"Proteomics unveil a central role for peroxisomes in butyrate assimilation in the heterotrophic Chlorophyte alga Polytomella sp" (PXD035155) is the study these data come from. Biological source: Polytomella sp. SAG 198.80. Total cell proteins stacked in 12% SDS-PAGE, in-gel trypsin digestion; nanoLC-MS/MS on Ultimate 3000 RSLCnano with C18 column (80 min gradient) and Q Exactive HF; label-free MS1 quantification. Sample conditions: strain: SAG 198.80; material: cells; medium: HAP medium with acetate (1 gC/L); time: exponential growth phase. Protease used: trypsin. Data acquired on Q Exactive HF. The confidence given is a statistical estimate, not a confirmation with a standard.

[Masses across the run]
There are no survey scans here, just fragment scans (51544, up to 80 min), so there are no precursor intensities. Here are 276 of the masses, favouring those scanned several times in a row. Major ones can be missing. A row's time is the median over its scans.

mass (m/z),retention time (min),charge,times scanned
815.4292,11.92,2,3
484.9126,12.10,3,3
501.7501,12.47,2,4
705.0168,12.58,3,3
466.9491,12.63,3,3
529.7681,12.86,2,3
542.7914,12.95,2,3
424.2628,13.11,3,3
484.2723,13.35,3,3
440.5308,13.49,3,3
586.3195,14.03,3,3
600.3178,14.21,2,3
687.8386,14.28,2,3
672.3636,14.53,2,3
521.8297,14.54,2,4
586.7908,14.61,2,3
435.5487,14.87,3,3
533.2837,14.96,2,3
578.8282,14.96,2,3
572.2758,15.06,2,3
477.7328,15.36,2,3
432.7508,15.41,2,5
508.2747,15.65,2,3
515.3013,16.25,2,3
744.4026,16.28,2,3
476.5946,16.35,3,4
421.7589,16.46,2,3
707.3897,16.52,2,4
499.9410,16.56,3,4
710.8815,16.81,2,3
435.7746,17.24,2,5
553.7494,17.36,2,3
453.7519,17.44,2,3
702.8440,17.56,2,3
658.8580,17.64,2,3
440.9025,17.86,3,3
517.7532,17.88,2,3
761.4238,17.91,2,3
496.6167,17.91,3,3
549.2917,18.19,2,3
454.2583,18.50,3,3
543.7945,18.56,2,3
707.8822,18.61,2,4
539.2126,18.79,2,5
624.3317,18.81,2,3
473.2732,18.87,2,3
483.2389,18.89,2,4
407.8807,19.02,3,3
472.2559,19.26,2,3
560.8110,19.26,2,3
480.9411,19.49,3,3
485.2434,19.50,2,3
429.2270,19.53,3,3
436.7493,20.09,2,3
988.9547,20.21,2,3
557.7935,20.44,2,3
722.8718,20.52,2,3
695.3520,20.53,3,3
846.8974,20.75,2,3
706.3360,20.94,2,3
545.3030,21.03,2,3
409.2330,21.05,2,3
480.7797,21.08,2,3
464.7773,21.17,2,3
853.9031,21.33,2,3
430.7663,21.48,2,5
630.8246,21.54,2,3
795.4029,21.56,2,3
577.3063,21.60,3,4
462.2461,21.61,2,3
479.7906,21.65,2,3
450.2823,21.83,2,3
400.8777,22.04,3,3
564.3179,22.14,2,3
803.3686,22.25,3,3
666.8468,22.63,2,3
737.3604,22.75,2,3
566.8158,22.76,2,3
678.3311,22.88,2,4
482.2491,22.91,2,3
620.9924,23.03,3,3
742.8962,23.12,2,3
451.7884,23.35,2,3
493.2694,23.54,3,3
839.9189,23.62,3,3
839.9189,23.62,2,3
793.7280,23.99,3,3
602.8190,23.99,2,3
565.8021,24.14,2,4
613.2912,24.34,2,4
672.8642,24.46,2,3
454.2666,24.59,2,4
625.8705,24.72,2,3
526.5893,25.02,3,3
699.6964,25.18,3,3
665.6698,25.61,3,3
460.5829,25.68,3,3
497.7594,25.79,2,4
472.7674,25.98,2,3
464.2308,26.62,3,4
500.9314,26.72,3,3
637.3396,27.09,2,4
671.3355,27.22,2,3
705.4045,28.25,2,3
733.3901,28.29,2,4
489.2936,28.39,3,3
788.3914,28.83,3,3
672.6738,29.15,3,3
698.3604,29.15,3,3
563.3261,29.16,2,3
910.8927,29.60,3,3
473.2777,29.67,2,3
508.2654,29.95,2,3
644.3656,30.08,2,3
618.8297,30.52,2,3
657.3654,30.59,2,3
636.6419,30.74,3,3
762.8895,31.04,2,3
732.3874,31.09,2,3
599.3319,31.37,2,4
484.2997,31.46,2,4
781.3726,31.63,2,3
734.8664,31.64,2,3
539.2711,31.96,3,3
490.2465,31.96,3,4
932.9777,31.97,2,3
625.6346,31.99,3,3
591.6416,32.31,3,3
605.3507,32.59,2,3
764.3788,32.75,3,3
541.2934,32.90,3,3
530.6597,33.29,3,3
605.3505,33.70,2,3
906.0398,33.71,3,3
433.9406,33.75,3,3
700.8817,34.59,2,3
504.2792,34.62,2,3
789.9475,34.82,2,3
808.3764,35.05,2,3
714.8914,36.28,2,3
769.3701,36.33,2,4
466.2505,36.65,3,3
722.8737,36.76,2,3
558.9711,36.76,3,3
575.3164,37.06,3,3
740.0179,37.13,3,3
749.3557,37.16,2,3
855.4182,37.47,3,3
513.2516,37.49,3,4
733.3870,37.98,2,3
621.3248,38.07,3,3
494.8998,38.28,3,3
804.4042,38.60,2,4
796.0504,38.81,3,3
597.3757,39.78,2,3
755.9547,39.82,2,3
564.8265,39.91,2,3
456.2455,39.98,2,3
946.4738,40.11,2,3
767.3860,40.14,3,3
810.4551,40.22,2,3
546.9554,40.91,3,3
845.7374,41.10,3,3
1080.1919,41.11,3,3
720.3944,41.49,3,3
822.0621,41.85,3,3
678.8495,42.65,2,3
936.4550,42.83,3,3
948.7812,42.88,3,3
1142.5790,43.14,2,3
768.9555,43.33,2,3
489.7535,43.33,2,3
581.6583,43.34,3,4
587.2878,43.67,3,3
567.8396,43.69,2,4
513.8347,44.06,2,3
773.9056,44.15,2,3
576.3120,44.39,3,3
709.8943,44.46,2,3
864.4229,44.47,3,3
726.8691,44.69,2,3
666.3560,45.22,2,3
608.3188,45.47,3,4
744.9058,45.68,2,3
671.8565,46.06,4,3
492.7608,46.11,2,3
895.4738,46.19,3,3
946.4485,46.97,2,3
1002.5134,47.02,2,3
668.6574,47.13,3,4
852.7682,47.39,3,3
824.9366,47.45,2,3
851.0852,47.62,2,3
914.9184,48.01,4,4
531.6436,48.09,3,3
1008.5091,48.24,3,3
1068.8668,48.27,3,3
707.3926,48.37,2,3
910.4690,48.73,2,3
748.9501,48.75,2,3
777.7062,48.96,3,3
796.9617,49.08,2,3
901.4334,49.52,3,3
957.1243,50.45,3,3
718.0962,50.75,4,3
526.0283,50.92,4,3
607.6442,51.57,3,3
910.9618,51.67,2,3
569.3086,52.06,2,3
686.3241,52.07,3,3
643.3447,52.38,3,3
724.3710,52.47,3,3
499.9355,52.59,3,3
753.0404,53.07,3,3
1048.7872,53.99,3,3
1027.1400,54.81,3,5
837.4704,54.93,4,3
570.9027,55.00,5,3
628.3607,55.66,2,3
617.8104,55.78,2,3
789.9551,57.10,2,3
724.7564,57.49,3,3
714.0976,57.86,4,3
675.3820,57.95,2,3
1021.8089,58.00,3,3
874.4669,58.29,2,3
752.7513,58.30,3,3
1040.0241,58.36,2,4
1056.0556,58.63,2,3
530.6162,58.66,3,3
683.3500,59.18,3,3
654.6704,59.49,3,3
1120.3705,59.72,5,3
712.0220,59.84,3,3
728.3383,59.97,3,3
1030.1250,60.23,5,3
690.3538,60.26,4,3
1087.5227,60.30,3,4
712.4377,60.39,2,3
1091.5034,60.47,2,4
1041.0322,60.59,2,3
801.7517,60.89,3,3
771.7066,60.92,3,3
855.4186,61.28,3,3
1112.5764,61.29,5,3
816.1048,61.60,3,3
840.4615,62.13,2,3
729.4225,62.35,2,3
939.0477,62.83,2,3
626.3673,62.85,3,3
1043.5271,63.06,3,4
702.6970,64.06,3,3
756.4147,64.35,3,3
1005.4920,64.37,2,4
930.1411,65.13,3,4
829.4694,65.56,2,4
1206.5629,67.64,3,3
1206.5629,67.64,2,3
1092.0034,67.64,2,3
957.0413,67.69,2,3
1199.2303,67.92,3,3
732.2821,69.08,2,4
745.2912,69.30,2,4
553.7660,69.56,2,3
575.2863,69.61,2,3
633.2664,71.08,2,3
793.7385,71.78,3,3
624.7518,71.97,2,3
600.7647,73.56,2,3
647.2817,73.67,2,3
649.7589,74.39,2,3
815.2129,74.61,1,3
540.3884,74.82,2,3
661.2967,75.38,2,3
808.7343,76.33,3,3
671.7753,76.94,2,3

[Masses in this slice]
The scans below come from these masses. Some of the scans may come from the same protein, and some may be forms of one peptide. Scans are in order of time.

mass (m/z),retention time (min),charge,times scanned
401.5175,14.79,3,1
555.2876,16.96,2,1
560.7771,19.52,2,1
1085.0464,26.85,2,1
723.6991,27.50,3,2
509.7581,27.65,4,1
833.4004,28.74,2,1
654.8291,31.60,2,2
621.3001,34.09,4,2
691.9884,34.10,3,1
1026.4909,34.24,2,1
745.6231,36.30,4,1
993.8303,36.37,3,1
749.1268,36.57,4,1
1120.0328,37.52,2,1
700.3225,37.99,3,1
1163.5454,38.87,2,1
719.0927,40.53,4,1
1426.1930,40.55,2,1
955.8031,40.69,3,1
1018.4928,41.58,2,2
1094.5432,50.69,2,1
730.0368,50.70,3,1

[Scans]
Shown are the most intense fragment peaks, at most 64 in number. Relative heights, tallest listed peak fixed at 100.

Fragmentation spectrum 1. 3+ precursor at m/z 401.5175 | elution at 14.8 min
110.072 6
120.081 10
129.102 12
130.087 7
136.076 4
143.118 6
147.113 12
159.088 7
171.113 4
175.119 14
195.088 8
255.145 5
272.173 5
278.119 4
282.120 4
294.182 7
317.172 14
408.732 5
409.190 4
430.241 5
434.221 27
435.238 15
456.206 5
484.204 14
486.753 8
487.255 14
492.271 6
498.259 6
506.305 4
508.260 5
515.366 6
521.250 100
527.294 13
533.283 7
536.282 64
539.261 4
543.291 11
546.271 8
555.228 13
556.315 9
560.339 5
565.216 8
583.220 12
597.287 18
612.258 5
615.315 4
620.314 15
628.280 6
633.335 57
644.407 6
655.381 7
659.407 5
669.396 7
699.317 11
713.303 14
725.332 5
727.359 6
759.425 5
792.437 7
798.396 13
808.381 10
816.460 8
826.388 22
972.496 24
Proposed peptides: {"GHSN[Deamidated]WVSC[Carbamidomethyl]VR": "95%"}
Protein: Guanine nucleotide-binding protein subunit beta-like protein (PPAR00522_LOCUS1000, A0A7S0UK89, Polytomella parva)
Peaks accounted for: 175.119 -> y(1), 434.221 -> y(3), 521.250 -> y(4), 620.314 -> y(5), 195.088 -> b(2), 282.120 -> b(3), 583.220 -> b(5), 565.216 -> b(5)-H2O, 555.228 -> a(5), 110.072 -> Imm-H

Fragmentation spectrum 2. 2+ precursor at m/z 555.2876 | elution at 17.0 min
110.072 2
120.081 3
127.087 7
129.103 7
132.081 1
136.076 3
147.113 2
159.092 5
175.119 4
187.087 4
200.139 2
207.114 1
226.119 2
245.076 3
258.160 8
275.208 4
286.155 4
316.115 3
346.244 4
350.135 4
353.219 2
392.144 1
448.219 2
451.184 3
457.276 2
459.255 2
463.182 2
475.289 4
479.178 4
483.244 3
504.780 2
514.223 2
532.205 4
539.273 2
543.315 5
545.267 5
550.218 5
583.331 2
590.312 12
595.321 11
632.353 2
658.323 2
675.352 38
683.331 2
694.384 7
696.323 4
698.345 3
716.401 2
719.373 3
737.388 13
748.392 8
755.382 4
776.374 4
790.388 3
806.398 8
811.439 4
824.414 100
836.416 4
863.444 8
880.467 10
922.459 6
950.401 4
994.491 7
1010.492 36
Proposed peptides: {"VWSFDEAKK": "99%"}
Protein: Guanine nucleotide-binding protein subunit beta-like protein (PPAR00522_LOCUS1000, A0A7S0UK89, Polytomella parva)
Peaks accounted for: 147.113 -> y(1), 275.208 -> y(2), 346.244 -> y(3), 475.289 -> y(4), 590.312 -> y(5), 737.388 -> y(6), 824.414 -> y(7), 1010.492 -> y(8), 286.155 -> b(2), 129.103 -> y(1)-H2O, 457.276 -> y(4)-H2O, 719.373 -> y(6)-H2O, 806.398 -> y(7)-H2O, 258.160 -> a(2), 200.139 -> int. AK, 245.076 -> int. DE, 316.115 -> int. DEA, 350.135 -> int. SFD, 392.144 -> int. FDE, 463.182 -> int. FDEA, 479.178 -> int. SFDE, 120.081 -> Imm-F, 159.092 -> Imm-W

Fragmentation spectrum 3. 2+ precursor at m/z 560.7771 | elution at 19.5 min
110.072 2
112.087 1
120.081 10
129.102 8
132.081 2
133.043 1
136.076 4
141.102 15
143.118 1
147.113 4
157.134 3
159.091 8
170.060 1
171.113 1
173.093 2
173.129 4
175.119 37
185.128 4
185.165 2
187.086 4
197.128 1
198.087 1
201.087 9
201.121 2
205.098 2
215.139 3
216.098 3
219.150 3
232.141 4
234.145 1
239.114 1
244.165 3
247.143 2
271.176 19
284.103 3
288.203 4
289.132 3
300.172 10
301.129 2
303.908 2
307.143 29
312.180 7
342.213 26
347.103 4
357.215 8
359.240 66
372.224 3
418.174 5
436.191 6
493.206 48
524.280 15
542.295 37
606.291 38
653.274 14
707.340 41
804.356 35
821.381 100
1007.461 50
Proposed peptides: {"IWNTLGEC[Carbamidomethyl]K": "99%"}
Protein: Guanine nucleotide-binding protein subunit beta-like protein (PPAR00522_LOCUS1000, A0A7S0UK89, Polytomella parva)
Peaks accounted for: 147.113 -> y(1), 307.143 -> y(2), 436.191 -> y(3), 493.206 -> y(4), 606.291 -> y(5), 707.340 -> y(6), 821.381 -> y(7), 1007.461 -> y(8), 300.172 -> b(2), 129.102 -> y(1)-H2O, 289.132 -> y(2)-H2O, 418.174 -> y(3)-H2O, 804.356 -> y(7)-NH3, 143.118 -> int. LG-CO, 171.113 -> int. LG, 197.128 -> int. TL-H2O, 198.087 -> int. NT-H2O, 215.139 -> int. TL, 216.098 -> int. NT, 301.129 -> int. WN, 347.103 -> int. GEC[Carbamidomethyl], 133.043 -> Imm-C(cam), 159.091 -> Imm-W

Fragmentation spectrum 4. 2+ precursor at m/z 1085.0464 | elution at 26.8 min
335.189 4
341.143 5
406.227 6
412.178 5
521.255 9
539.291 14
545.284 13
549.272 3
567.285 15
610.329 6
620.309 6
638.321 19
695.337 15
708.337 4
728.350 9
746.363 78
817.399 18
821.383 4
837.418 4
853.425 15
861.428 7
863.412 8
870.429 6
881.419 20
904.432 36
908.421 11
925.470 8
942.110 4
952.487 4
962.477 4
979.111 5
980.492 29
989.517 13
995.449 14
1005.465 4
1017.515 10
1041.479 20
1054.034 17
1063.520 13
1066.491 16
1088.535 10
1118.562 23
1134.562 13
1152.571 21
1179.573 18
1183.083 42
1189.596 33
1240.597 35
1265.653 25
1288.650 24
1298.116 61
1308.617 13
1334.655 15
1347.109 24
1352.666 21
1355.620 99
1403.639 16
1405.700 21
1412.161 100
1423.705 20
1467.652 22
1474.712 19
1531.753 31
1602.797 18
Proposed peptides: {"ATLSGHAGWVTAISAPQDATSK": "99%"}
Protein: Guanine nucleotide-binding protein subunit beta-like protein (PPAR00522_LOCUS1000, A0A7S0UK89, Polytomella parva)
Peaks accounted for: 335.189 -> y(3), 406.227 -> y(4), 521.255 -> y(5), 746.363 -> y(7), 817.399 -> y(8), 904.432 -> y(9), 1017.515 -> y(10), 1189.596 -> y(12), 1288.650 -> y(13), 1531.753 -> y(15), 1602.797 -> y(16), 870.429 -> y(17)++, 567.285 -> b(6), 638.321 -> b(7), 695.337 -> b(8), 881.419 -> b(9), 980.492 -> b(10), 1152.571 -> b(12), 1265.653 -> b(13), 1423.705 -> b(15), 728.350 -> y(7)-H2O, 861.428 -> y(17)-H2O++, 549.272 -> b(6)-H2O, 620.309 -> b(7)-H2O, 863.412 -> b(9)-H2O, 962.477 -> b(10)-H2O, 1063.520 -> b(11)-H2O, 1134.562 -> b(12)-H2O, 1405.700 -> b(15)-H2O, 539.291 -> a(6), 610.329 -> a(7), 853.425 -> a(9), 952.487 -> a(10), 341.143 -> int. PQD, 412.178 -> int. APQD

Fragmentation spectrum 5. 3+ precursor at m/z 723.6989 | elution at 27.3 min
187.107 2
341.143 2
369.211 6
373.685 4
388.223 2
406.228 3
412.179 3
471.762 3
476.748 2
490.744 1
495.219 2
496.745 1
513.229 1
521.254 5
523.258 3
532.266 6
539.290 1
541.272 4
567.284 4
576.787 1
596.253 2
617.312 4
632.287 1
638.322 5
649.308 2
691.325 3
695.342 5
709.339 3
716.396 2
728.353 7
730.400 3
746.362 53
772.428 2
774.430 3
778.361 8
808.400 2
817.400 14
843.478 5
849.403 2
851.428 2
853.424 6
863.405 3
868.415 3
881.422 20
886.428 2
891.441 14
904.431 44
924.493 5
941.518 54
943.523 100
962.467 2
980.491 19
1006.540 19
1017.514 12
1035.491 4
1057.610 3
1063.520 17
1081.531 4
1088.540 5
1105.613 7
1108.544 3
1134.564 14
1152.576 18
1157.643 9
Same neutral mass as scan 4, in a different charge state and at about the same time. The peaks in common include scan 4's b(10), b(12), y(4), y(5), y(7), y(8), y(9) and y(10).
Proposed peptides: {"ATLSGHAGWVTAISAPQDATSK": "99%"}
Protein: Guanine nucleotide-binding protein subunit beta-like protein (PPAR00522_LOCUS1000, A0A7S0UK89, Polytomella parva)
Peaks accounted for: 406.228 -> y(4), 521.254 -> y(5), 649.308 -> y(6), 746.362 -> y(7), 373.685 -> y(7)++, 817.400 -> y(8), 904.431 -> y(9), 1017.514 -> y(10), 1088.540 -> y(11), 567.284 -> b(6), 638.322 -> b(7), 695.342 -> b(8), 881.422 -> b(9), 980.491 -> b(10), 490.744 -> b(10)++, 1081.531 -> b(11), 541.272 -> b(11)++, 1152.576 -> b(12), 576.787 -> b(12)++, 632.287 -> y(6)-NH3, 728.353 -> y(7)-H2O, 886.428 -> y(9)-H2O, 863.405 -> b(9)-H2O, 1063.520 -> b(11)-H2O, 532.266 -> b(11)-H2O++, 1134.564 -> b(12)-H2O, 539.290 -> a(6), 853.424 -> a(9), 341.143 -> int. PQD, 369.211 -> int. ISAP, 412.179 -> int. APQD, 513.229 -> int. PQDAT

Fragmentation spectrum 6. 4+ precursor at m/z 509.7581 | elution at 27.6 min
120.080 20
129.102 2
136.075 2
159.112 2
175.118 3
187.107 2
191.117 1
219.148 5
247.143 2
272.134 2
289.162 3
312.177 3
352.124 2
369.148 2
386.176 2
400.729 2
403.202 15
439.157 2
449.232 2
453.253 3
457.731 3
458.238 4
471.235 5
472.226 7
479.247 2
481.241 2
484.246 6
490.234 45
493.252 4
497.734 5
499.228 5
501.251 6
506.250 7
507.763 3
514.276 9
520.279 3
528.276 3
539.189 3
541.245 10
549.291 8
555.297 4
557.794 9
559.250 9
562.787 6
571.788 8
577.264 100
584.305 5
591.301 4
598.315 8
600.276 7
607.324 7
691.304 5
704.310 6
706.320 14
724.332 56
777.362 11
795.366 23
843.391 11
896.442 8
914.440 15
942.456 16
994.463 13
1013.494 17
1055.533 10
Proposed peptides: {"FVDHTKDVLSVAFSSNNR": "99%"}
Protein: Guanine nucleotide-binding protein subunit beta-like protein (PPAR00522_LOCUS1000, A0A7S0UK89, Polytomella parva)
Peaks accounted for: 175.118 -> y(1), 289.162 -> y(2), 403.202 -> y(3), 490.234 -> y(4), 577.264 -> y(5), 724.332 -> y(6), 795.366 -> y(7), 247.143 -> b(2), 499.228 -> b(4), 600.276 -> b(5), 843.391 -> b(7), 942.456 -> b(8), 1055.533 -> b(9), 528.276 -> b(9)++, 571.788 -> b(10)++, 272.134 -> y(2)-NH3, 386.176 -> y(3)-NH3, 472.226 -> y(4)-H2O, 559.250 -> y(5)-H2O, 706.320 -> y(6)-H2O, 777.362 -> y(7)-H2O, 562.787 -> b(10)-H2O++, 219.148 -> a(2), 471.235 -> a(4), 159.112 -> int. SV-CO, 187.107 -> int. SV, 120.080 -> Imm-F

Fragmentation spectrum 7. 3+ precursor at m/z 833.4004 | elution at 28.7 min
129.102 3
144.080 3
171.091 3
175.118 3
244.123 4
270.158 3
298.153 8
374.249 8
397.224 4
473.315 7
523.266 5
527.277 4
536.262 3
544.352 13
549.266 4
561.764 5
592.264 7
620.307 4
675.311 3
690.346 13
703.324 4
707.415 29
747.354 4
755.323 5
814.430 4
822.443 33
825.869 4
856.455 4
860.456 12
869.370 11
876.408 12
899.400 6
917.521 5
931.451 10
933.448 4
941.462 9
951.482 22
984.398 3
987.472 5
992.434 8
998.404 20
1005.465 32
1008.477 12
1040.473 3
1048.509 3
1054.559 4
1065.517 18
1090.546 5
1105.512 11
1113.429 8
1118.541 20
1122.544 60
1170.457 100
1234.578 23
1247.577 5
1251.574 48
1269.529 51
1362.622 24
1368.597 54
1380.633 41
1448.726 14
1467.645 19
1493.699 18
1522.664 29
Proposed peptides: {"DKSIM[Oxidation]VWEIEEGNEDYAVAKR": "98%"}
Protein: Guanine nucleotide-binding protein subunit beta-like protein (PPAR00522_LOCUS1000, A0A7S0UK89, Polytomella parva)
Peaks accounted for: 175.118 -> y(1), 374.249 -> y(3), 473.315 -> y(4), 544.352 -> y(5), 707.415 -> y(6), 822.443 -> y(7), 951.482 -> y(8), 1065.517 -> y(9), 1122.544 -> y(10), 1251.574 -> y(11), 1380.633 -> y(12), 1493.699 -> y(13), 747.354 -> y(13)++, 244.123 -> b(2), 690.346 -> b(6), 876.408 -> b(7), 1005.465 -> b(8), 1118.541 -> b(9), 1247.577 -> b(10), 1048.509 -> y(9)-NH3, 1105.512 -> y(10)-NH3, 1234.578 -> y(11)-NH3, 1362.622 -> y(12)-H2O, 527.277 -> b(5)-CH4SO, 941.462 -> b(8)-CH4SO, 1090.546 -> a(9)

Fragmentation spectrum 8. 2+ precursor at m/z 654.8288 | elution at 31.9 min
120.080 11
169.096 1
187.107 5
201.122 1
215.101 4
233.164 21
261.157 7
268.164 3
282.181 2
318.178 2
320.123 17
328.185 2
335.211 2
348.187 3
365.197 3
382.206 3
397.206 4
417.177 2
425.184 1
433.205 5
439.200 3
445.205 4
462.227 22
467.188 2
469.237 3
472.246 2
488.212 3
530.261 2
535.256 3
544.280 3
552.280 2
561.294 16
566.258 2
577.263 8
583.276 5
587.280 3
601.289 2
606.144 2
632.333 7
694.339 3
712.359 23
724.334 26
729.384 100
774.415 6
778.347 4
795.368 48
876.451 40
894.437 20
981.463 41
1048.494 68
Against scan 6, the neutral mass is about 727.36 Da lighter. Recurring here: scan 6's y(5), y(6) and y(7). Shifted by that mass: that scan's b(8) to 215.101 (b(2) here).
Proposed peptides: {"DVLSVAFSSNNR": "99%"}
Protein: Guanine nucleotide-binding protein subunit beta-like protein (PPAR00522_LOCUS1000, A0A7S0UK89, Polytomella parva)
Peaks accounted for: 577.263 -> y(5), 724.334 -> y(6), 795.368 -> y(7), 894.437 -> y(8), 981.463 -> y(9), 215.101 -> b(2), 328.185 -> b(3), 778.347 -> y(7)-NH3, 397.206 -> b(4)-H2O, 187.107 -> a(2), 318.178 -> int. VAF, 120.080 -> Imm-F

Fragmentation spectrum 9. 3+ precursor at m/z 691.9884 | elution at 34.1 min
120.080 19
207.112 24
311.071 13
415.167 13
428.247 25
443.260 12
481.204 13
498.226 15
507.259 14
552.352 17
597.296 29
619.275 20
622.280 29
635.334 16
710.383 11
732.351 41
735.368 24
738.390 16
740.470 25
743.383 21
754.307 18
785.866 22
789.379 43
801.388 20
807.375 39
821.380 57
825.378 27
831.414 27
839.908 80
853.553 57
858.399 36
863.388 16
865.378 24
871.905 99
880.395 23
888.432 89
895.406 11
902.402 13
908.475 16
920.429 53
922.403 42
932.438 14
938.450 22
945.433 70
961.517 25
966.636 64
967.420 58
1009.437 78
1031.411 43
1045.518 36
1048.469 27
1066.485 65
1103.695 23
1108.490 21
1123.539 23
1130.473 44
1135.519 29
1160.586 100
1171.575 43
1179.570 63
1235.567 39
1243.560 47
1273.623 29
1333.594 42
Proposed peptides: unknown

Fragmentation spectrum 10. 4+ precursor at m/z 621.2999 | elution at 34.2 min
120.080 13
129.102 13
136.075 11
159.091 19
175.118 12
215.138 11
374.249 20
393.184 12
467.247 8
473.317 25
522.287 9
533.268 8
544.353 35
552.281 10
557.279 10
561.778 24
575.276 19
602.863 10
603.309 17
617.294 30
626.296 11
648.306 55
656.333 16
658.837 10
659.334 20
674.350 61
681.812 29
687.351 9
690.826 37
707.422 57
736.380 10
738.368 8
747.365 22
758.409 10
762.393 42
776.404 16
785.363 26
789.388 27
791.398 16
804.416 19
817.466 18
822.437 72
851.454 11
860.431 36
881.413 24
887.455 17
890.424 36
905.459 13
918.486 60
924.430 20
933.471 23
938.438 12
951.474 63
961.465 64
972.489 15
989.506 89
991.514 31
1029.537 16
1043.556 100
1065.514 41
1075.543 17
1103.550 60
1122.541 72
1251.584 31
Compared with scan 7, the neutral mass is about 16.01 Da lighter. Shared peaks include that scan's y(5), y(6), y(7), y(8), y(9), y(10), y(11) and y(13)++. Shifted by that mass: scan 7's b(6) to 674.350.
Proposed peptides: {"DKSIMVWEIEEGNEDYAVAKR": "99%"}
Protein: Guanine nucleotide-binding protein subunit beta-like protein (PPAR00522_LOCUS1000, A0A7S0UK89, Polytomella parva)
Peaks accounted for: 175.118 -> y(1), 374.249 -> y(3), 473.317 -> y(4), 544.353 -> y(5), 707.422 -> y(6), 822.437 -> y(7), 951.474 -> y(8), 1065.514 -> y(9), 533.268 -> y(9)++, 1122.541 -> y(10), 561.778 -> y(10)++, 1251.584 -> y(11), 626.296 -> y(11)++, 690.826 -> y(12)++, 747.365 -> y(13)++, 575.276 -> b(5), 674.350 -> b(6), 860.431 -> b(7), 804.416 -> y(7)-H2O, 933.471 -> y(8)-H2O, 467.247 -> y(8)-H2O++, 617.294 -> y(11)-H2O++, 681.812 -> y(12)-H2O++, 738.368 -> y(13)-H2O++, 557.279 -> b(5)-H2O, 656.333 -> b(6)-H2O, 136.075 -> Imm-Y, 159.091 -> Imm-W

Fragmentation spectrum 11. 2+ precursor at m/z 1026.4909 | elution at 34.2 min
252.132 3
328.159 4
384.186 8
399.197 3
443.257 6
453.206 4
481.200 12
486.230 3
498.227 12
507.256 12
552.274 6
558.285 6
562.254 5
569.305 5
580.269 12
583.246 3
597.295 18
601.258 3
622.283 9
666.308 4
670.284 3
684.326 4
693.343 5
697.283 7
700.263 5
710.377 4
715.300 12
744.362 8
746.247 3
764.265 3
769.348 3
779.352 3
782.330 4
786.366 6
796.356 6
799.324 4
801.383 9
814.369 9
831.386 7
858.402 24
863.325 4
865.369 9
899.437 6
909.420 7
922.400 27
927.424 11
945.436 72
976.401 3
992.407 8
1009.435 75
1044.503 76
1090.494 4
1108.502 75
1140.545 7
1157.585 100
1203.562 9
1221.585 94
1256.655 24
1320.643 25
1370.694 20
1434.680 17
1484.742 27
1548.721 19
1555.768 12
Proposed peptides: {"FSPTANNVIVSGGWDNM[Oxidation]VK": "99%"}
Protein: Guanine nucleotide-binding protein subunit beta-like protein (PPAR00522_LOCUS1000, A0A7S0UK89, Polytomella parva)
Peaks accounted for: 507.256 -> y(4), 622.283 -> y(5), 865.369 -> y(7), 922.400 -> y(8), 1009.435 -> y(9), 1108.502 -> y(10), 1221.585 -> y(11), 1320.643 -> y(12), 1434.680 -> y(13), 1548.721 -> y(14), 831.386 -> b(8), 443.257 -> y(4)-CH4SO, 558.285 -> y(5)-CH4SO, 744.362 -> y(6)-CH4SO, 858.402 -> y(8)-CH4SO, 945.436 -> y(9)-CH4SO, 992.407 -> y(9)-NH3, 1044.503 -> y(10)-CH4SO, 1090.494 -> y(10)-H2O, 1157.585 -> y(11)-CH4SO, 1203.562 -> y(11)-H2O, 1256.655 -> y(12)-CH4SO, 1370.694 -> y(13)-CH4SO, 1484.742 -> y(14)-CH4SO, 1555.768 -> y(15)-CH4SO, 801.383 -> y(15)-H2O++, 486.230 -> b(5)-H2O, 601.258 -> b(6)-NH3, 715.300 -> b(7)-NH3, 814.369 -> b(8)-NH3, 328.159 -> int. NNV, 384.186 -> int. PTAN, 399.197 -> int. ANNV, 498.227 -> int. PTANN, 597.295 -> int. PTANNV

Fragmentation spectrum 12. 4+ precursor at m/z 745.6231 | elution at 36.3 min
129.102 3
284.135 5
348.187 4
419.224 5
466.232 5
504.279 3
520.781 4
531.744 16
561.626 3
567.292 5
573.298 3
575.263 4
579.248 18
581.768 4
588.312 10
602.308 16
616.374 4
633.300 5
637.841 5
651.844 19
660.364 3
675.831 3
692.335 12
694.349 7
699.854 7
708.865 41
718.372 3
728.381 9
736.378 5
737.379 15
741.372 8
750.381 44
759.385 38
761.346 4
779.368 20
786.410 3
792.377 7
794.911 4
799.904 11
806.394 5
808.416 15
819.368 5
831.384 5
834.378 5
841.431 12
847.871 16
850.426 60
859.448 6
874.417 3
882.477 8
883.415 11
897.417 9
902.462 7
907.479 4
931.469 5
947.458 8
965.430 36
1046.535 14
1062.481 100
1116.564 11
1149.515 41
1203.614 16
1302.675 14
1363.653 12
Proposed peptides: {"KLFDLAGHTGYVNTVTISPDASLC[Carbamidomethyl]ASGGK": "99%"}
Protein: Guanine nucleotide-binding protein subunit beta-like protein (PPAR00522_LOCUS1000, A0A7S0UK89, Polytomella parva)
Peaks accounted for: 348.187 -> y(4), 419.224 -> y(5), 579.248 -> y(6), 692.335 -> y(7), 779.368 -> y(8), 965.430 -> y(10), 1062.481 -> y(11), 531.744 -> y(11)++, 1149.515 -> y(12), 575.263 -> y(12)++, 1363.653 -> y(14), 504.279 -> b(4), 882.477 -> b(8), 520.781 -> b(10)++, 1203.614 -> b(11), 602.308 -> b(11)++, 1302.675 -> b(12), 651.844 -> b(12)++, 708.865 -> b(13)++, 759.385 -> b(14)++, 859.448 -> b(16)++, 573.298 -> b(16)+++, 129.102 -> y(1)-H2O, 699.854 -> b(13)-H2O++, 750.381 -> b(14)-H2O++, 907.479 -> b(17)-NH3++, 741.372 -> p-NH3++++

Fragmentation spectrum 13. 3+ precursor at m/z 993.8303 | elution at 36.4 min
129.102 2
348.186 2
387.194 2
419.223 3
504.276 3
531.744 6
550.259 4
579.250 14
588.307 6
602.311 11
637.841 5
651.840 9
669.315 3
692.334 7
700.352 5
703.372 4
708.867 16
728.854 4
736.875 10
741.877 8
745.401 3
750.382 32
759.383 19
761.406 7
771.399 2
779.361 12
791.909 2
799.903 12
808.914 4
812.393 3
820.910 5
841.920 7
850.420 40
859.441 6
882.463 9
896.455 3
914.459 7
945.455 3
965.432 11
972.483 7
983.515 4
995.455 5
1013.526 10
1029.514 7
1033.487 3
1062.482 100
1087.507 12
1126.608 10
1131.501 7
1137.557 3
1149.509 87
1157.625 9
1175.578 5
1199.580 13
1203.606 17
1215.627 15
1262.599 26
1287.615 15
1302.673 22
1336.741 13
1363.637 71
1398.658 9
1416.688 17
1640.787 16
The same neutral mass as scan 12, at another charge and at about the same time. Shared peaks include that scan's y(6), y(7), y(8), y(10), y(11), y(11)++, y(12) and y(14).
Proposed peptides: {"KLFDLAGHTGYVNTVTISPDASLC[Carbamidomethyl]ASGGK": "99%"}
Protein: Guanine nucleotide-binding protein subunit beta-like protein (PPAR00522_LOCUS1000, A0A7S0UK89, Polytomella parva)
Peaks accounted for: 348.186 -> y(4), 419.223 -> y(5), 579.250 -> y(6), 692.334 -> y(7), 779.361 -> y(8), 965.432 -> y(10), 1062.482 -> y(11), 531.744 -> y(11)++, 1149.509 -> y(12), 1262.599 -> y(13), 1363.637 -> y(14), 504.276 -> b(4), 882.463 -> b(8), 983.515 -> b(9), 1203.606 -> b(11), 602.311 -> b(11)++, 1302.673 -> b(12), 651.840 -> b(12)++, 708.867 -> b(13)++, 759.383 -> b(14)++, 808.914 -> b(15)++, 859.441 -> b(16)++, 129.102 -> y(1)-H2O, 1131.501 -> y(12)-H2O, 1137.557 -> y(23)-H2O++, 1287.615 -> y(26)-NH3++, 700.352 -> b(13)-NH3++, 750.382 -> b(14)-H2O++, 799.903 -> b(15)-H2O++, 850.420 -> b(16)-H2O++

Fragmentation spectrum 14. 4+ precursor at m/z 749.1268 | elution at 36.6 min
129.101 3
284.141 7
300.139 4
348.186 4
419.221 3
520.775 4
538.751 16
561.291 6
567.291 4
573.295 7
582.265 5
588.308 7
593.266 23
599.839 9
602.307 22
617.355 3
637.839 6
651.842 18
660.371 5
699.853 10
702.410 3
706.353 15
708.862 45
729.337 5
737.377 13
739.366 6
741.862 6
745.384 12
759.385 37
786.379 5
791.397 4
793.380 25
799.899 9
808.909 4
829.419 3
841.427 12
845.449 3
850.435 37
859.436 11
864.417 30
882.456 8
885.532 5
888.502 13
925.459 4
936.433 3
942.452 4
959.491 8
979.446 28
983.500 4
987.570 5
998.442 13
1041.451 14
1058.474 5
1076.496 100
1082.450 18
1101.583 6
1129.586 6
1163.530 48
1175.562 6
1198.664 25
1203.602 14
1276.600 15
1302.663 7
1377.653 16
Relative to scan 13, the neutral mass is about 14.01 Da heavier. Recurring here: that scan's b(12), b(12)++, b(13)++, b(14)++, b(15)++, b(16)++, y(4) and y(5). Shifted by that mass: scan 13's y(6) to 593.266, y(7) to 706.353, y(8) to 793.380, y(10) to 979.446, y(11) to 1076.496.
Proposed peptides: {"KLFDLAGHTGYVNTVTISPDASLC[Propionamide]ASGGK": "90%"}
Protein: Guanine nucleotide-binding protein subunit beta-like protein (PPAR00522_LOCUS1000, A0A7S0UK89, Polytomella parva)
Peaks accounted for: 348.186 -> y(4), 419.221 -> y(5), 593.266 -> y(6), 706.353 -> y(7), 793.380 -> y(8), 864.417 -> y(9), 979.446 -> y(10), 1076.496 -> y(11), 538.751 -> y(11)++, 1163.530 -> y(12), 582.265 -> y(12)++, 1276.600 -> y(13), 1377.653 -> y(14), 617.355 -> b(5), 520.775 -> b(10)++, 1203.602 -> b(11), 602.307 -> b(11)++, 1302.663 -> b(12), 651.842 -> b(12)++, 708.862 -> b(13)++, 759.385 -> b(14)++, 808.909 -> b(15)++, 859.436 -> b(16)++, 573.295 -> b(16)+++, 959.491 -> b(18)++, 129.101 -> y(1)-H2O, 1058.474 -> y(11)-H2O, 699.853 -> b(13)-H2O++, 799.899 -> b(15)-H2O++, 850.435 -> b(16)-H2O++

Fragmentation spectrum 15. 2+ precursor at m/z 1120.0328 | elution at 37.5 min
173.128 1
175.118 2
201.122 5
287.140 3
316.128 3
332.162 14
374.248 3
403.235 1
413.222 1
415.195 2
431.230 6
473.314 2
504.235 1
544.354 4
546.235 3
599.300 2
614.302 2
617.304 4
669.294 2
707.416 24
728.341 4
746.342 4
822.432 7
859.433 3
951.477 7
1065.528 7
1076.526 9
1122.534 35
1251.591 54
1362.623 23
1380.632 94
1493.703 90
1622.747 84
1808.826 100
Compared with scan 10, this peptide measures about 243.12 Da lighter. Recurring here: scan 10's y(4), y(5), y(6), y(7), y(8), y(9), y(10) and y(11). Moved by the same mass: that scan's b(5) to 332.162 (b(3) here), b(6) to 431.230 (b(4) here), b(7) to 617.304 (b(5) here).
Proposed peptides: {"SIMVWEIEEGNEDYAVAKR": "99%"}
Protein: Guanine nucleotide-binding protein subunit beta-like protein (PPAR00522_LOCUS1000, A0A7S0UK89, Polytomella parva)
Peaks accounted for: 175.118 -> y(1), 374.248 -> y(3), 473.314 -> y(4), 544.354 -> y(5), 707.416 -> y(6), 822.432 -> y(7), 951.477 -> y(8), 1065.528 -> y(9), 1122.534 -> y(10), 1251.591 -> y(11), 1380.632 -> y(12), 1493.703 -> y(13), 1622.747 -> y(14), 1808.826 -> y(15), 1076.526 -> y(18)++, 201.122 -> b(2), 332.162 -> b(3), 431.230 -> b(4), 617.304 -> b(5), 746.342 -> b(6), 859.433 -> b(7), 1362.623 -> y(12)-H2O, 413.222 -> b(4)-H2O, 599.300 -> b(5)-H2O, 728.341 -> b(6)-H2O, 173.128 -> a(2), 403.235 -> a(4), 316.128 -> int. WE, 415.195 -> int. VWE, 546.235 -> int. MVWE

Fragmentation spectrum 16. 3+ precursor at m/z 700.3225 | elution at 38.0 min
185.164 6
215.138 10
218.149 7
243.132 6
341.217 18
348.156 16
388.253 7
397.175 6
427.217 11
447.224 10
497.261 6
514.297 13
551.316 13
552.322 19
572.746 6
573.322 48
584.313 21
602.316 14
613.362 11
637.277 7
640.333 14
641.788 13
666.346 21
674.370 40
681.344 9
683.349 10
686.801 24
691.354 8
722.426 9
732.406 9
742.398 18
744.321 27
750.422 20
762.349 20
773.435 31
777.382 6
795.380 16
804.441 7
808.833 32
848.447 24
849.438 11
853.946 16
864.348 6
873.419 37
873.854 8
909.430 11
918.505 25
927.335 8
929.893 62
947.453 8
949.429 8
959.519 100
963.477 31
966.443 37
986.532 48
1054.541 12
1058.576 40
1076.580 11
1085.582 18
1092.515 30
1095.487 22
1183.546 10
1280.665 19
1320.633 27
Proposed peptides: {"SIM[Oxidation]VWEIEEGNEDYAVAK": "99%"}
Protein: Guanine nucleotide-binding protein subunit beta-like protein (PPAR00522_LOCUS1000, A0A7S0UK89, Polytomella parva)
Peaks accounted for: 218.149 -> y(2), 388.253 -> y(4), 551.316 -> y(5), 666.346 -> y(6), 795.380 -> y(7), 909.430 -> y(8), 966.443 -> y(9), 1095.487 -> y(10), 348.156 -> b(3), 447.224 -> b(4), 762.349 -> b(6), 777.382 -> y(7)-H2O, 949.429 -> y(9)-NH3

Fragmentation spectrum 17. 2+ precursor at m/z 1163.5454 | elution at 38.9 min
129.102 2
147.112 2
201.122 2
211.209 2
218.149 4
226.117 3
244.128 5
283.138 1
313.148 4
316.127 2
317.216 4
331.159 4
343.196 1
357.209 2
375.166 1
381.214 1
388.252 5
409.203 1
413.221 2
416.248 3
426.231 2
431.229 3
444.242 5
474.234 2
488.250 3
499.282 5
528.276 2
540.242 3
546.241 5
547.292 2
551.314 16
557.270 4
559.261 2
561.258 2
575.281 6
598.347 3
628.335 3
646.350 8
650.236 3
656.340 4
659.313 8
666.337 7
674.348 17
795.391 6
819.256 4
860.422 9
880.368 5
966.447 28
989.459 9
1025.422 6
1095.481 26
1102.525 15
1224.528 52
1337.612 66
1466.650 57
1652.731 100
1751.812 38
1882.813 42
Compared with scan 10, this peptide measures about 156.09 Da lighter. The peaks in common include scan 10's b(5), b(6) and b(7). Shifted by that mass: scan 10's y(3) to 218.149 (y(2) here), y(4) to 317.216 (y(3) here), y(5) to 388.252 (y(4) here), y(6) to 551.314 (y(5) here), y(7) to 666.337 (y(6) here).
Proposed peptides: {"DKSIMVWEIEEGNEDYAVAK": "99%"}
Protein: Guanine nucleotide-binding protein subunit beta-like protein (PPAR00522_LOCUS1000, A0A7S0UK89, Polytomella parva)
Peaks accounted for: 147.112 -> y(1), 218.149 -> y(2), 317.216 -> y(3), 388.252 -> y(4), 551.314 -> y(5), 666.337 -> y(6), 966.447 -> y(9), 1095.481 -> y(10), 1224.528 -> y(11), 1337.612 -> y(12), 1466.650 -> y(13), 1652.731 -> y(14), 1751.812 -> y(15), 244.128 -> b(2), 331.159 -> b(3), 444.242 -> b(4), 575.281 -> b(5), 674.348 -> b(6), 860.422 -> b(7), 989.459 -> b(8), 129.102 -> y(1)-H2O, 201.122 -> y(2)-NH3, 226.117 -> b(2)-H2O, 313.148 -> b(3)-H2O, 426.231 -> b(4)-H2O, 557.270 -> b(5)-H2O, 656.340 -> b(6)-H2O, 416.248 -> a(4), 646.350 -> a(6), 316.127 -> int. WE, 431.229 -> int. SIMV, 528.276 -> int. VWEI

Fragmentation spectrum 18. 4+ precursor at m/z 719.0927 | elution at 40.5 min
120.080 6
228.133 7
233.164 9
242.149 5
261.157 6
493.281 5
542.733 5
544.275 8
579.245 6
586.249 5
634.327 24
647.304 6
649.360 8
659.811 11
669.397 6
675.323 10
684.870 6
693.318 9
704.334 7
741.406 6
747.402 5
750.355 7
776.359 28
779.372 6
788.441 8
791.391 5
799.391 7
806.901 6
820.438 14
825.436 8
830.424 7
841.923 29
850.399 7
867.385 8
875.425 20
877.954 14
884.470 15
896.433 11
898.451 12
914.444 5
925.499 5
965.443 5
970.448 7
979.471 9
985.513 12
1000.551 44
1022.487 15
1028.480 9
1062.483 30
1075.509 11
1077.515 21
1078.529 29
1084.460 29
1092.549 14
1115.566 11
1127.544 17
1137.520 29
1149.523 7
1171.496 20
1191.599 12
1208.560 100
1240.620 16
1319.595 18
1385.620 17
Proposed peptides: {"LFDLAGHTGYVNTVTISPDASLC[Carbamidomethyl]ASGGK plus a sodium ion in place of a proton (+21.982 Da), site not determined": "40%", "something unlisted": "60%"}
Protein: Guanine nucleotide-binding protein subunit beta-like protein (PPAR00522_LOCUS1000, A0A7S0UK89, Polytomella parva), if the peptide is right
Peaks accounted for: 579.245 -> y(6), 850.399 -> y(9), 1084.460 -> y(11), 542.733 -> y(11)++, 1171.496 -> y(12), 586.249 -> y(12)++, 1385.620 -> y(14), 693.318 -> y(14)++, 261.157 -> b(2), 1075.509 -> b(10), 233.164 -> a(2), 120.080 -> Imm-F

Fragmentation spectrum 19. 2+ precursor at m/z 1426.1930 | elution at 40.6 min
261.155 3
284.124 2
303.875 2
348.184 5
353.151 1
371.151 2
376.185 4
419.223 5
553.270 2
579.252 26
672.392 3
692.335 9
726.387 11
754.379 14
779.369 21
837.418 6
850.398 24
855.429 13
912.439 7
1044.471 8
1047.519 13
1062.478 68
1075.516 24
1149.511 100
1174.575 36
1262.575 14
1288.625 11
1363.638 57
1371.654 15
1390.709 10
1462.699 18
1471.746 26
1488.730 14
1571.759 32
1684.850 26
Compared with scan 12, this peptide measures about 128.09 Da lighter. The peaks in common include that scan's y(4), y(5), y(6), y(7), y(8), y(11), y(12) and y(14). Shifted by that mass: that scan's b(4) to 376.185 (b(3) here), b(8) to 754.379 (b(7) here), b(11) to 1075.516 (b(10) here), b(12) to 1174.575 (b(11) here).
Proposed peptides: {"LFDLAGHTGYVNTVTISPDASLC[Carbamidomethyl]ASGGK": "99%"}
Protein: Guanine nucleotide-binding protein subunit beta-like protein (PPAR00522_LOCUS1000, A0A7S0UK89, Polytomella parva)
Peaks accounted for: 348.184 -> y(4), 419.223 -> y(5), 579.252 -> y(6), 692.335 -> y(7), 779.369 -> y(8), 850.398 -> y(9), 1062.478 -> y(11), 1149.511 -> y(12), 1262.575 -> y(13), 1363.638 -> y(14), 1462.699 -> y(15), 261.155 -> b(2), 376.185 -> b(3), 754.379 -> b(7), 855.429 -> b(8), 912.439 -> b(9), 1075.516 -> b(10), 1174.575 -> b(11), 1288.625 -> b(12), 1488.730 -> b(14), 1044.471 -> y(11)-H2O, 837.418 -> b(8)-H2O, 1371.654 -> b(13)-H2O, 1571.759 -> b(15)-H2O, 1684.850 -> b(16)-H2O, 726.387 -> a(7), 1047.519 -> a(10), 284.124 -> int. PDA, 353.151 -> int. GHTG, 371.151 -> int. SPDA

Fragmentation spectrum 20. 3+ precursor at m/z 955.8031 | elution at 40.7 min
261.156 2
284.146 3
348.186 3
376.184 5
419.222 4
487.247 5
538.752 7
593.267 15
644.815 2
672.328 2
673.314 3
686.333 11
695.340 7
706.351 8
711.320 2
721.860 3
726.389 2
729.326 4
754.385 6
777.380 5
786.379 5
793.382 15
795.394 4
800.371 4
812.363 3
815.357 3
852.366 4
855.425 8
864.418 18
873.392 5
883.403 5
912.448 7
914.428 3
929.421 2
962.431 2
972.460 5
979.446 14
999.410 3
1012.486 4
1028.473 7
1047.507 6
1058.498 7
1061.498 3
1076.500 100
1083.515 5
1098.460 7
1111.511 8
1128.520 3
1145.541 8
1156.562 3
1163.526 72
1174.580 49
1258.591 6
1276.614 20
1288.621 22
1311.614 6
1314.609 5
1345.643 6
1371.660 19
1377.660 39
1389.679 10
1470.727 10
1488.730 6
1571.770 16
Relative to scan 19, the neutral mass is about 14.02 Da heavier. The peaks in common include that scan's b(7), b(8), b(9), b(11), b(12), b(14), y(4) and y(5). Moved by the same mass: that scan's y(6) to 593.267, y(7) to 706.351, y(8) to 793.382, y(9) to 864.418, y(11) to 1076.500.
Proposed peptides: {"LFDLAGHTGYVNTVTISPDASLC[Propionamide]ASGGK": "75%", "something unlisted": "25%"}
Protein: Guanine nucleotide-binding protein subunit beta-like protein (PPAR00522_LOCUS1000, A0A7S0UK89, Polytomella parva), if the peptide is right
Peaks accounted for: 348.186 -> y(4), 419.222 -> y(5), 593.267 -> y(6), 706.351 -> y(7), 793.382 -> y(8), 864.418 -> y(9), 979.446 -> y(10), 1076.500 -> y(11), 538.752 -> y(11)++, 1163.526 -> y(12), 1276.614 -> y(13), 1377.660 -> y(14), 261.156 -> b(2), 376.184 -> b(3), 754.385 -> b(7), 855.425 -> b(8), 912.448 -> b(9), 1174.580 -> b(11), 1288.621 -> b(12), 644.815 -> b(12)++, 1389.679 -> b(13), 695.340 -> b(13)++, 1488.730 -> b(14), 795.394 -> b(15)++, 1258.591 -> y(13)-H2O, 1047.507 -> y(21)-H2O++, 1156.562 -> b(11)-H2O, 1371.660 -> b(13)-H2O, 686.333 -> b(13)-H2O++, 1470.727 -> b(14)-H2O, 1571.770 -> b(15)-H2O, 726.389 -> a(7)

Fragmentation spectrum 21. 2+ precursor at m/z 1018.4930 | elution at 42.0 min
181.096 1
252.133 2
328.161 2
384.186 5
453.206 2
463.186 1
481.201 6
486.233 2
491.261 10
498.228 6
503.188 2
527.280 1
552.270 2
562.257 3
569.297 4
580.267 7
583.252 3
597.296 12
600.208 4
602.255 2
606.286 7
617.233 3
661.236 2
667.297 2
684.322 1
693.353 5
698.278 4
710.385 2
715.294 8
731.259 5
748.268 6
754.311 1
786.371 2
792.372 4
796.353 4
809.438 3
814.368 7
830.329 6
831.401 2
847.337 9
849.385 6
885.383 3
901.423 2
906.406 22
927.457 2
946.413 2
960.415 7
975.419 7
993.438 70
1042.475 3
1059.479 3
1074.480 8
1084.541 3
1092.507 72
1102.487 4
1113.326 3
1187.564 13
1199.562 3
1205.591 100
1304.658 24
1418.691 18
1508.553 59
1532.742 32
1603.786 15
Compared with scan 11, this peptide measures about 16.00 Da lighter. Shared peaks include scan 11's b(8). Moved by the same mass: that scan's y(4) to 491.261, y(5) to 606.286, y(7) to 849.385, y(8) to 906.406, y(9) to 993.438.
Proposed peptides: {"FSPTANNVIVSGGWDNMVK": "99%"}
Protein: Guanine nucleotide-binding protein subunit beta-like protein (PPAR00522_LOCUS1000, A0A7S0UK89, Polytomella parva)
Peaks accounted for: 491.261 -> y(4), 606.286 -> y(5), 792.372 -> y(6), 849.385 -> y(7), 906.406 -> y(8), 993.438 -> y(9), 1092.507 -> y(10), 1205.591 -> y(11), 1304.658 -> y(12), 1418.691 -> y(13), 1532.742 -> y(14), 1603.786 -> y(15), 831.401 -> b(8), 975.419 -> y(9)-H2O, 486.233 -> b(5)-H2O, 715.294 -> b(7)-NH3, 814.368 -> b(8)-NH3, 927.457 -> b(9)-NH3, 328.161 -> int. NNV, 384.186 -> int. PTAN, 498.228 -> int. PTANN, 597.296 -> int. PTANNV

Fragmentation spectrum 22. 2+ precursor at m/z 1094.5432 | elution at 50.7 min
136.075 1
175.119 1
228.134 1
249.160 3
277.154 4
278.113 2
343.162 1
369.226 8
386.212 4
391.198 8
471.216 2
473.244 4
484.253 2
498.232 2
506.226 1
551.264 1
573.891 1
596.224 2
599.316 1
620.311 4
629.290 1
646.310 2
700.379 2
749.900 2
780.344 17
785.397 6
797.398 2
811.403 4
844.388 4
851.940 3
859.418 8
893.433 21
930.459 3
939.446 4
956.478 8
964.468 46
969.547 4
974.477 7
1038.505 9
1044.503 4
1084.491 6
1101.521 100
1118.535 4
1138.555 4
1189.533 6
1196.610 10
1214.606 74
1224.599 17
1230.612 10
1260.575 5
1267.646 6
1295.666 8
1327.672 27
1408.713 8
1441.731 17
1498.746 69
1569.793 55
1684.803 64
Proposed peptides: {"LYNLDAGNIIHALC[Carbamidomethyl]FSPNR": "99%"}
Protein: Guanine nucleotide-binding protein subunit beta-like protein (PPAR00522_LOCUS1000, A0A7S0UK89, Polytomella parva)
Peaks accounted for: 175.119 -> y(1), 386.212 -> y(3), 473.244 -> y(4), 620.311 -> y(5), 780.344 -> y(6), 893.433 -> y(7), 964.468 -> y(8), 1101.521 -> y(9), 551.264 -> y(9)++, 1214.606 -> y(10), 1327.672 -> y(11), 1441.731 -> y(12), 1498.746 -> y(13), 1569.793 -> y(14), 785.397 -> y(14)++, 1684.803 -> y(15), 956.478 -> y(17)++, 277.154 -> b(2), 391.198 -> b(3), 974.477 -> b(9), 1295.666 -> b(12), 1084.491 -> y(9)-NH3, 1196.610 -> y(10)-H2O, 844.388 -> b(8)-NH3, 249.160 -> a(2), 228.134 -> int. NL, 278.113 -> int. YN, 343.162 -> int. NLD, 506.226 -> int. YNLD, 136.075 -> Imm-Y

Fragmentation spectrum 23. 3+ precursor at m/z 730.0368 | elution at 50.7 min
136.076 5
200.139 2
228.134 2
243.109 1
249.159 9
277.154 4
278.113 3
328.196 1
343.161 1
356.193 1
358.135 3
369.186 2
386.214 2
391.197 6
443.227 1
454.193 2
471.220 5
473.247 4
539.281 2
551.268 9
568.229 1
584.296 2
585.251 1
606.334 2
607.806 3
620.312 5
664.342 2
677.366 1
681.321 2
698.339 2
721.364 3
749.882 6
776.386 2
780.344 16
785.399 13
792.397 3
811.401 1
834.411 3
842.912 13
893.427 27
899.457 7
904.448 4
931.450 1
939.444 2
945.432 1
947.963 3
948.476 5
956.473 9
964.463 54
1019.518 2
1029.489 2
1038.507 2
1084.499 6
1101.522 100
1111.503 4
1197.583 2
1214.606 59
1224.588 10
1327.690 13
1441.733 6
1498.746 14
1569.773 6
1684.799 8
Same neutral mass as scan 22, at another charge and at about the same time. The peaks in common include that scan's y(9), y(9)++, y(10), y(11), y(12), y(13), y(14)++ and y(17)++.
Proposed peptides: {"LYNLDAGNIIHALC[Carbamidomethyl]FSPNR": "99%"}
Protein: Guanine nucleotide-binding protein subunit beta-like protein (PPAR00522_LOCUS1000, A0A7S0UK89, Polytomella parva)
Peaks accounted for: 386.214 -> y(3), 473.247 -> y(4), 620.312 -> y(5), 780.344 -> y(6), 893.427 -> y(7), 964.463 -> y(8), 1101.522 -> y(9), 551.268 -> y(9)++, 1214.606 -> y(10), 607.806 -> y(10)++, 1327.690 -> y(11), 664.342 -> y(11)++, 1441.733 -> y(12), 721.364 -> y(12)++, 1498.746 -> y(13), 749.882 -> y(13)++, 785.399 -> y(14)++, 842.912 -> y(15)++, 899.457 -> y(16)++, 956.473 -> y(17)++, 277.154 -> b(2), 391.197 -> b(3), 369.186 -> y(3)-NH3, 1084.499 -> y(9)-NH3, 1197.583 -> y(10)-NH3, 947.963 -> y(17)-NH3++, 1029.489 -> y(18)-NH3++, 776.386 -> b(14)-NH3++, 249.159 -> a(2), 200.139 -> int. NL-CO, 228.134 -> int. NL, 243.109 -> int. AGN, 278.113 -> int. YN, 343.161 -> int. NLD, 356.193 -> int. AGNI, 358.135 -> int. DAGN, 136.076 -> Imm-Y

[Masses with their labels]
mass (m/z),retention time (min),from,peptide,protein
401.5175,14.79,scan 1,GHSN[Deamidated]WVSC[Carbamidomethyl]VR,Guanine nucleotide-binding protein subunit beta-like protein (A0A7S0UK89)
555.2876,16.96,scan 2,VWSFDEAKK,Guanine nucleotide-binding protein subunit beta-like protein (A0A7S0UK89)
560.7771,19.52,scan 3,IWNTLGEC[Carbamidomethyl]K,Guanine nucleotide-binding protein subunit beta-like protein (A0A7S0UK89)
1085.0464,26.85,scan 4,ATLSGHAGWVTAISAPQDATSK,Guanine nucleotide-binding protein subunit beta-like protein (A0A7S0UK89)
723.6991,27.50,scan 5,ATLSGHAGWVTAISAPQDATSK,Guanine nucleotide-binding protein subunit beta-like protein (A0A7S0UK89)
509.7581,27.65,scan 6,FVDHTKDVLSVAFSSNNR,Guanine nucleotide-binding protein subunit beta-like protein (A0A7S0UK89)
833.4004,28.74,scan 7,DKSIM[Oxidation]VWEIEEGNEDYAVAKR,Guanine nucleotide-binding protein subunit beta-like protein (A0A7S0UK89)
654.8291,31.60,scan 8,DVLSVAFSSNNR,Guanine nucleotide-binding protein subunit beta-like protein (A0A7S0UK89)
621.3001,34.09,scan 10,DKSIMVWEIEEGNEDYAVAKR,Guanine nucleotide-binding protein subunit beta-like protein (A0A7S0UK89)
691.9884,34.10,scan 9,unassigned,-
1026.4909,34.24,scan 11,FSPTANNVIVSGGWDNM[Oxidation]VK,Guanine nucleotide-binding protein subunit beta-like protein (A0A7S0UK89)
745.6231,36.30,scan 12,KLFDLAGHTGYVNTVTISPDASLC[Carbamidomethyl]ASGGK,Guanine nucleotide-binding protein subunit beta-like protein (A0A7S0UK89)
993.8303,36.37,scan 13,KLFDLAGHTGYVNTVTISPDASLC[Carbamidomethyl]ASGGK,Guanine nucleotide-binding protein subunit beta-like protein (A0A7S0UK89)
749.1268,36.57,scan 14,KLFDLAGHTGYVNTVTISPDASLC[Propionamide]ASGGK,Guanine nucleotide-binding protein subunit beta-like protein (A0A7S0UK89)
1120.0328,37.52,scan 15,SIMVWEIEEGNEDYAVAKR,Guanine nucleotide-binding protein subunit beta-like protein (A0A7S0UK89)
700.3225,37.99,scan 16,SIM[Oxidation]VWEIEEGNEDYAVAK,Guanine nucleotide-binding protein subunit beta-like protein (A0A7S0UK89)
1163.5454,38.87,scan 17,DKSIMVWEIEEGNEDYAVAK,Guanine nucleotide-binding protein subunit beta-like protein (A0A7S0UK89)
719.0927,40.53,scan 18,LFDLAGHTGYVNTVTISPDASLC[Carbamidomethyl]ASGGK with a sodium ion in place of a proton (+21.982 Da); the site is not settled (only a guess),"Guanine nucleotide-binding protein subunit beta-like protein (A0A7S0UK89), if the peptide is right"
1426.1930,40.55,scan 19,LFDLAGHTGYVNTVTISPDASLC[Carbamidomethyl]ASGGK,Guanine nucleotide-binding protein subunit beta-like protein (A0A7S0UK89)
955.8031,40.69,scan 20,LFDLAGHTGYVNTVTISPDASLC[Propionamide]ASGGK (uncertain),"Guanine nucleotide-binding protein subunit beta-like protein (A0A7S0UK89), if the peptide is right"
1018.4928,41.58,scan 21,FSPTANNVIVSGGWDNMVK,Guanine nucleotide-binding protein subunit beta-like protein (A0A7S0UK89)
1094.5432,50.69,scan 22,LYNLDAGNIIHALC[Carbamidomethyl]FSPNR,Guanine nucleotide-binding protein subunit beta-like protein (A0A7S0UK89)
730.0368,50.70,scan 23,LYNLDAGNIIHALC[Carbamidomethyl]FSPNR,Guanine nucleotide-binding protein subunit beta-like protein (A0A7S0UK89)

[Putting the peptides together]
- Scans 1, 2, 3, 4, 5, 6, 7, 8, 10, 11, 12, 13, 14, 15, 16, 17, 19, 21, 22 and 23: 14 peptides of Guanine nucleotide-binding protein subunit beta-like protein (PPAR00522_LOCUS1000, A0A7S0UK89, Polytomella parva). These scans cover residues 9-30, 38-58, 102-119, 132-140, 149-214 and 229-247 of its 318 residues. Scans 18 and 20 may belong here too.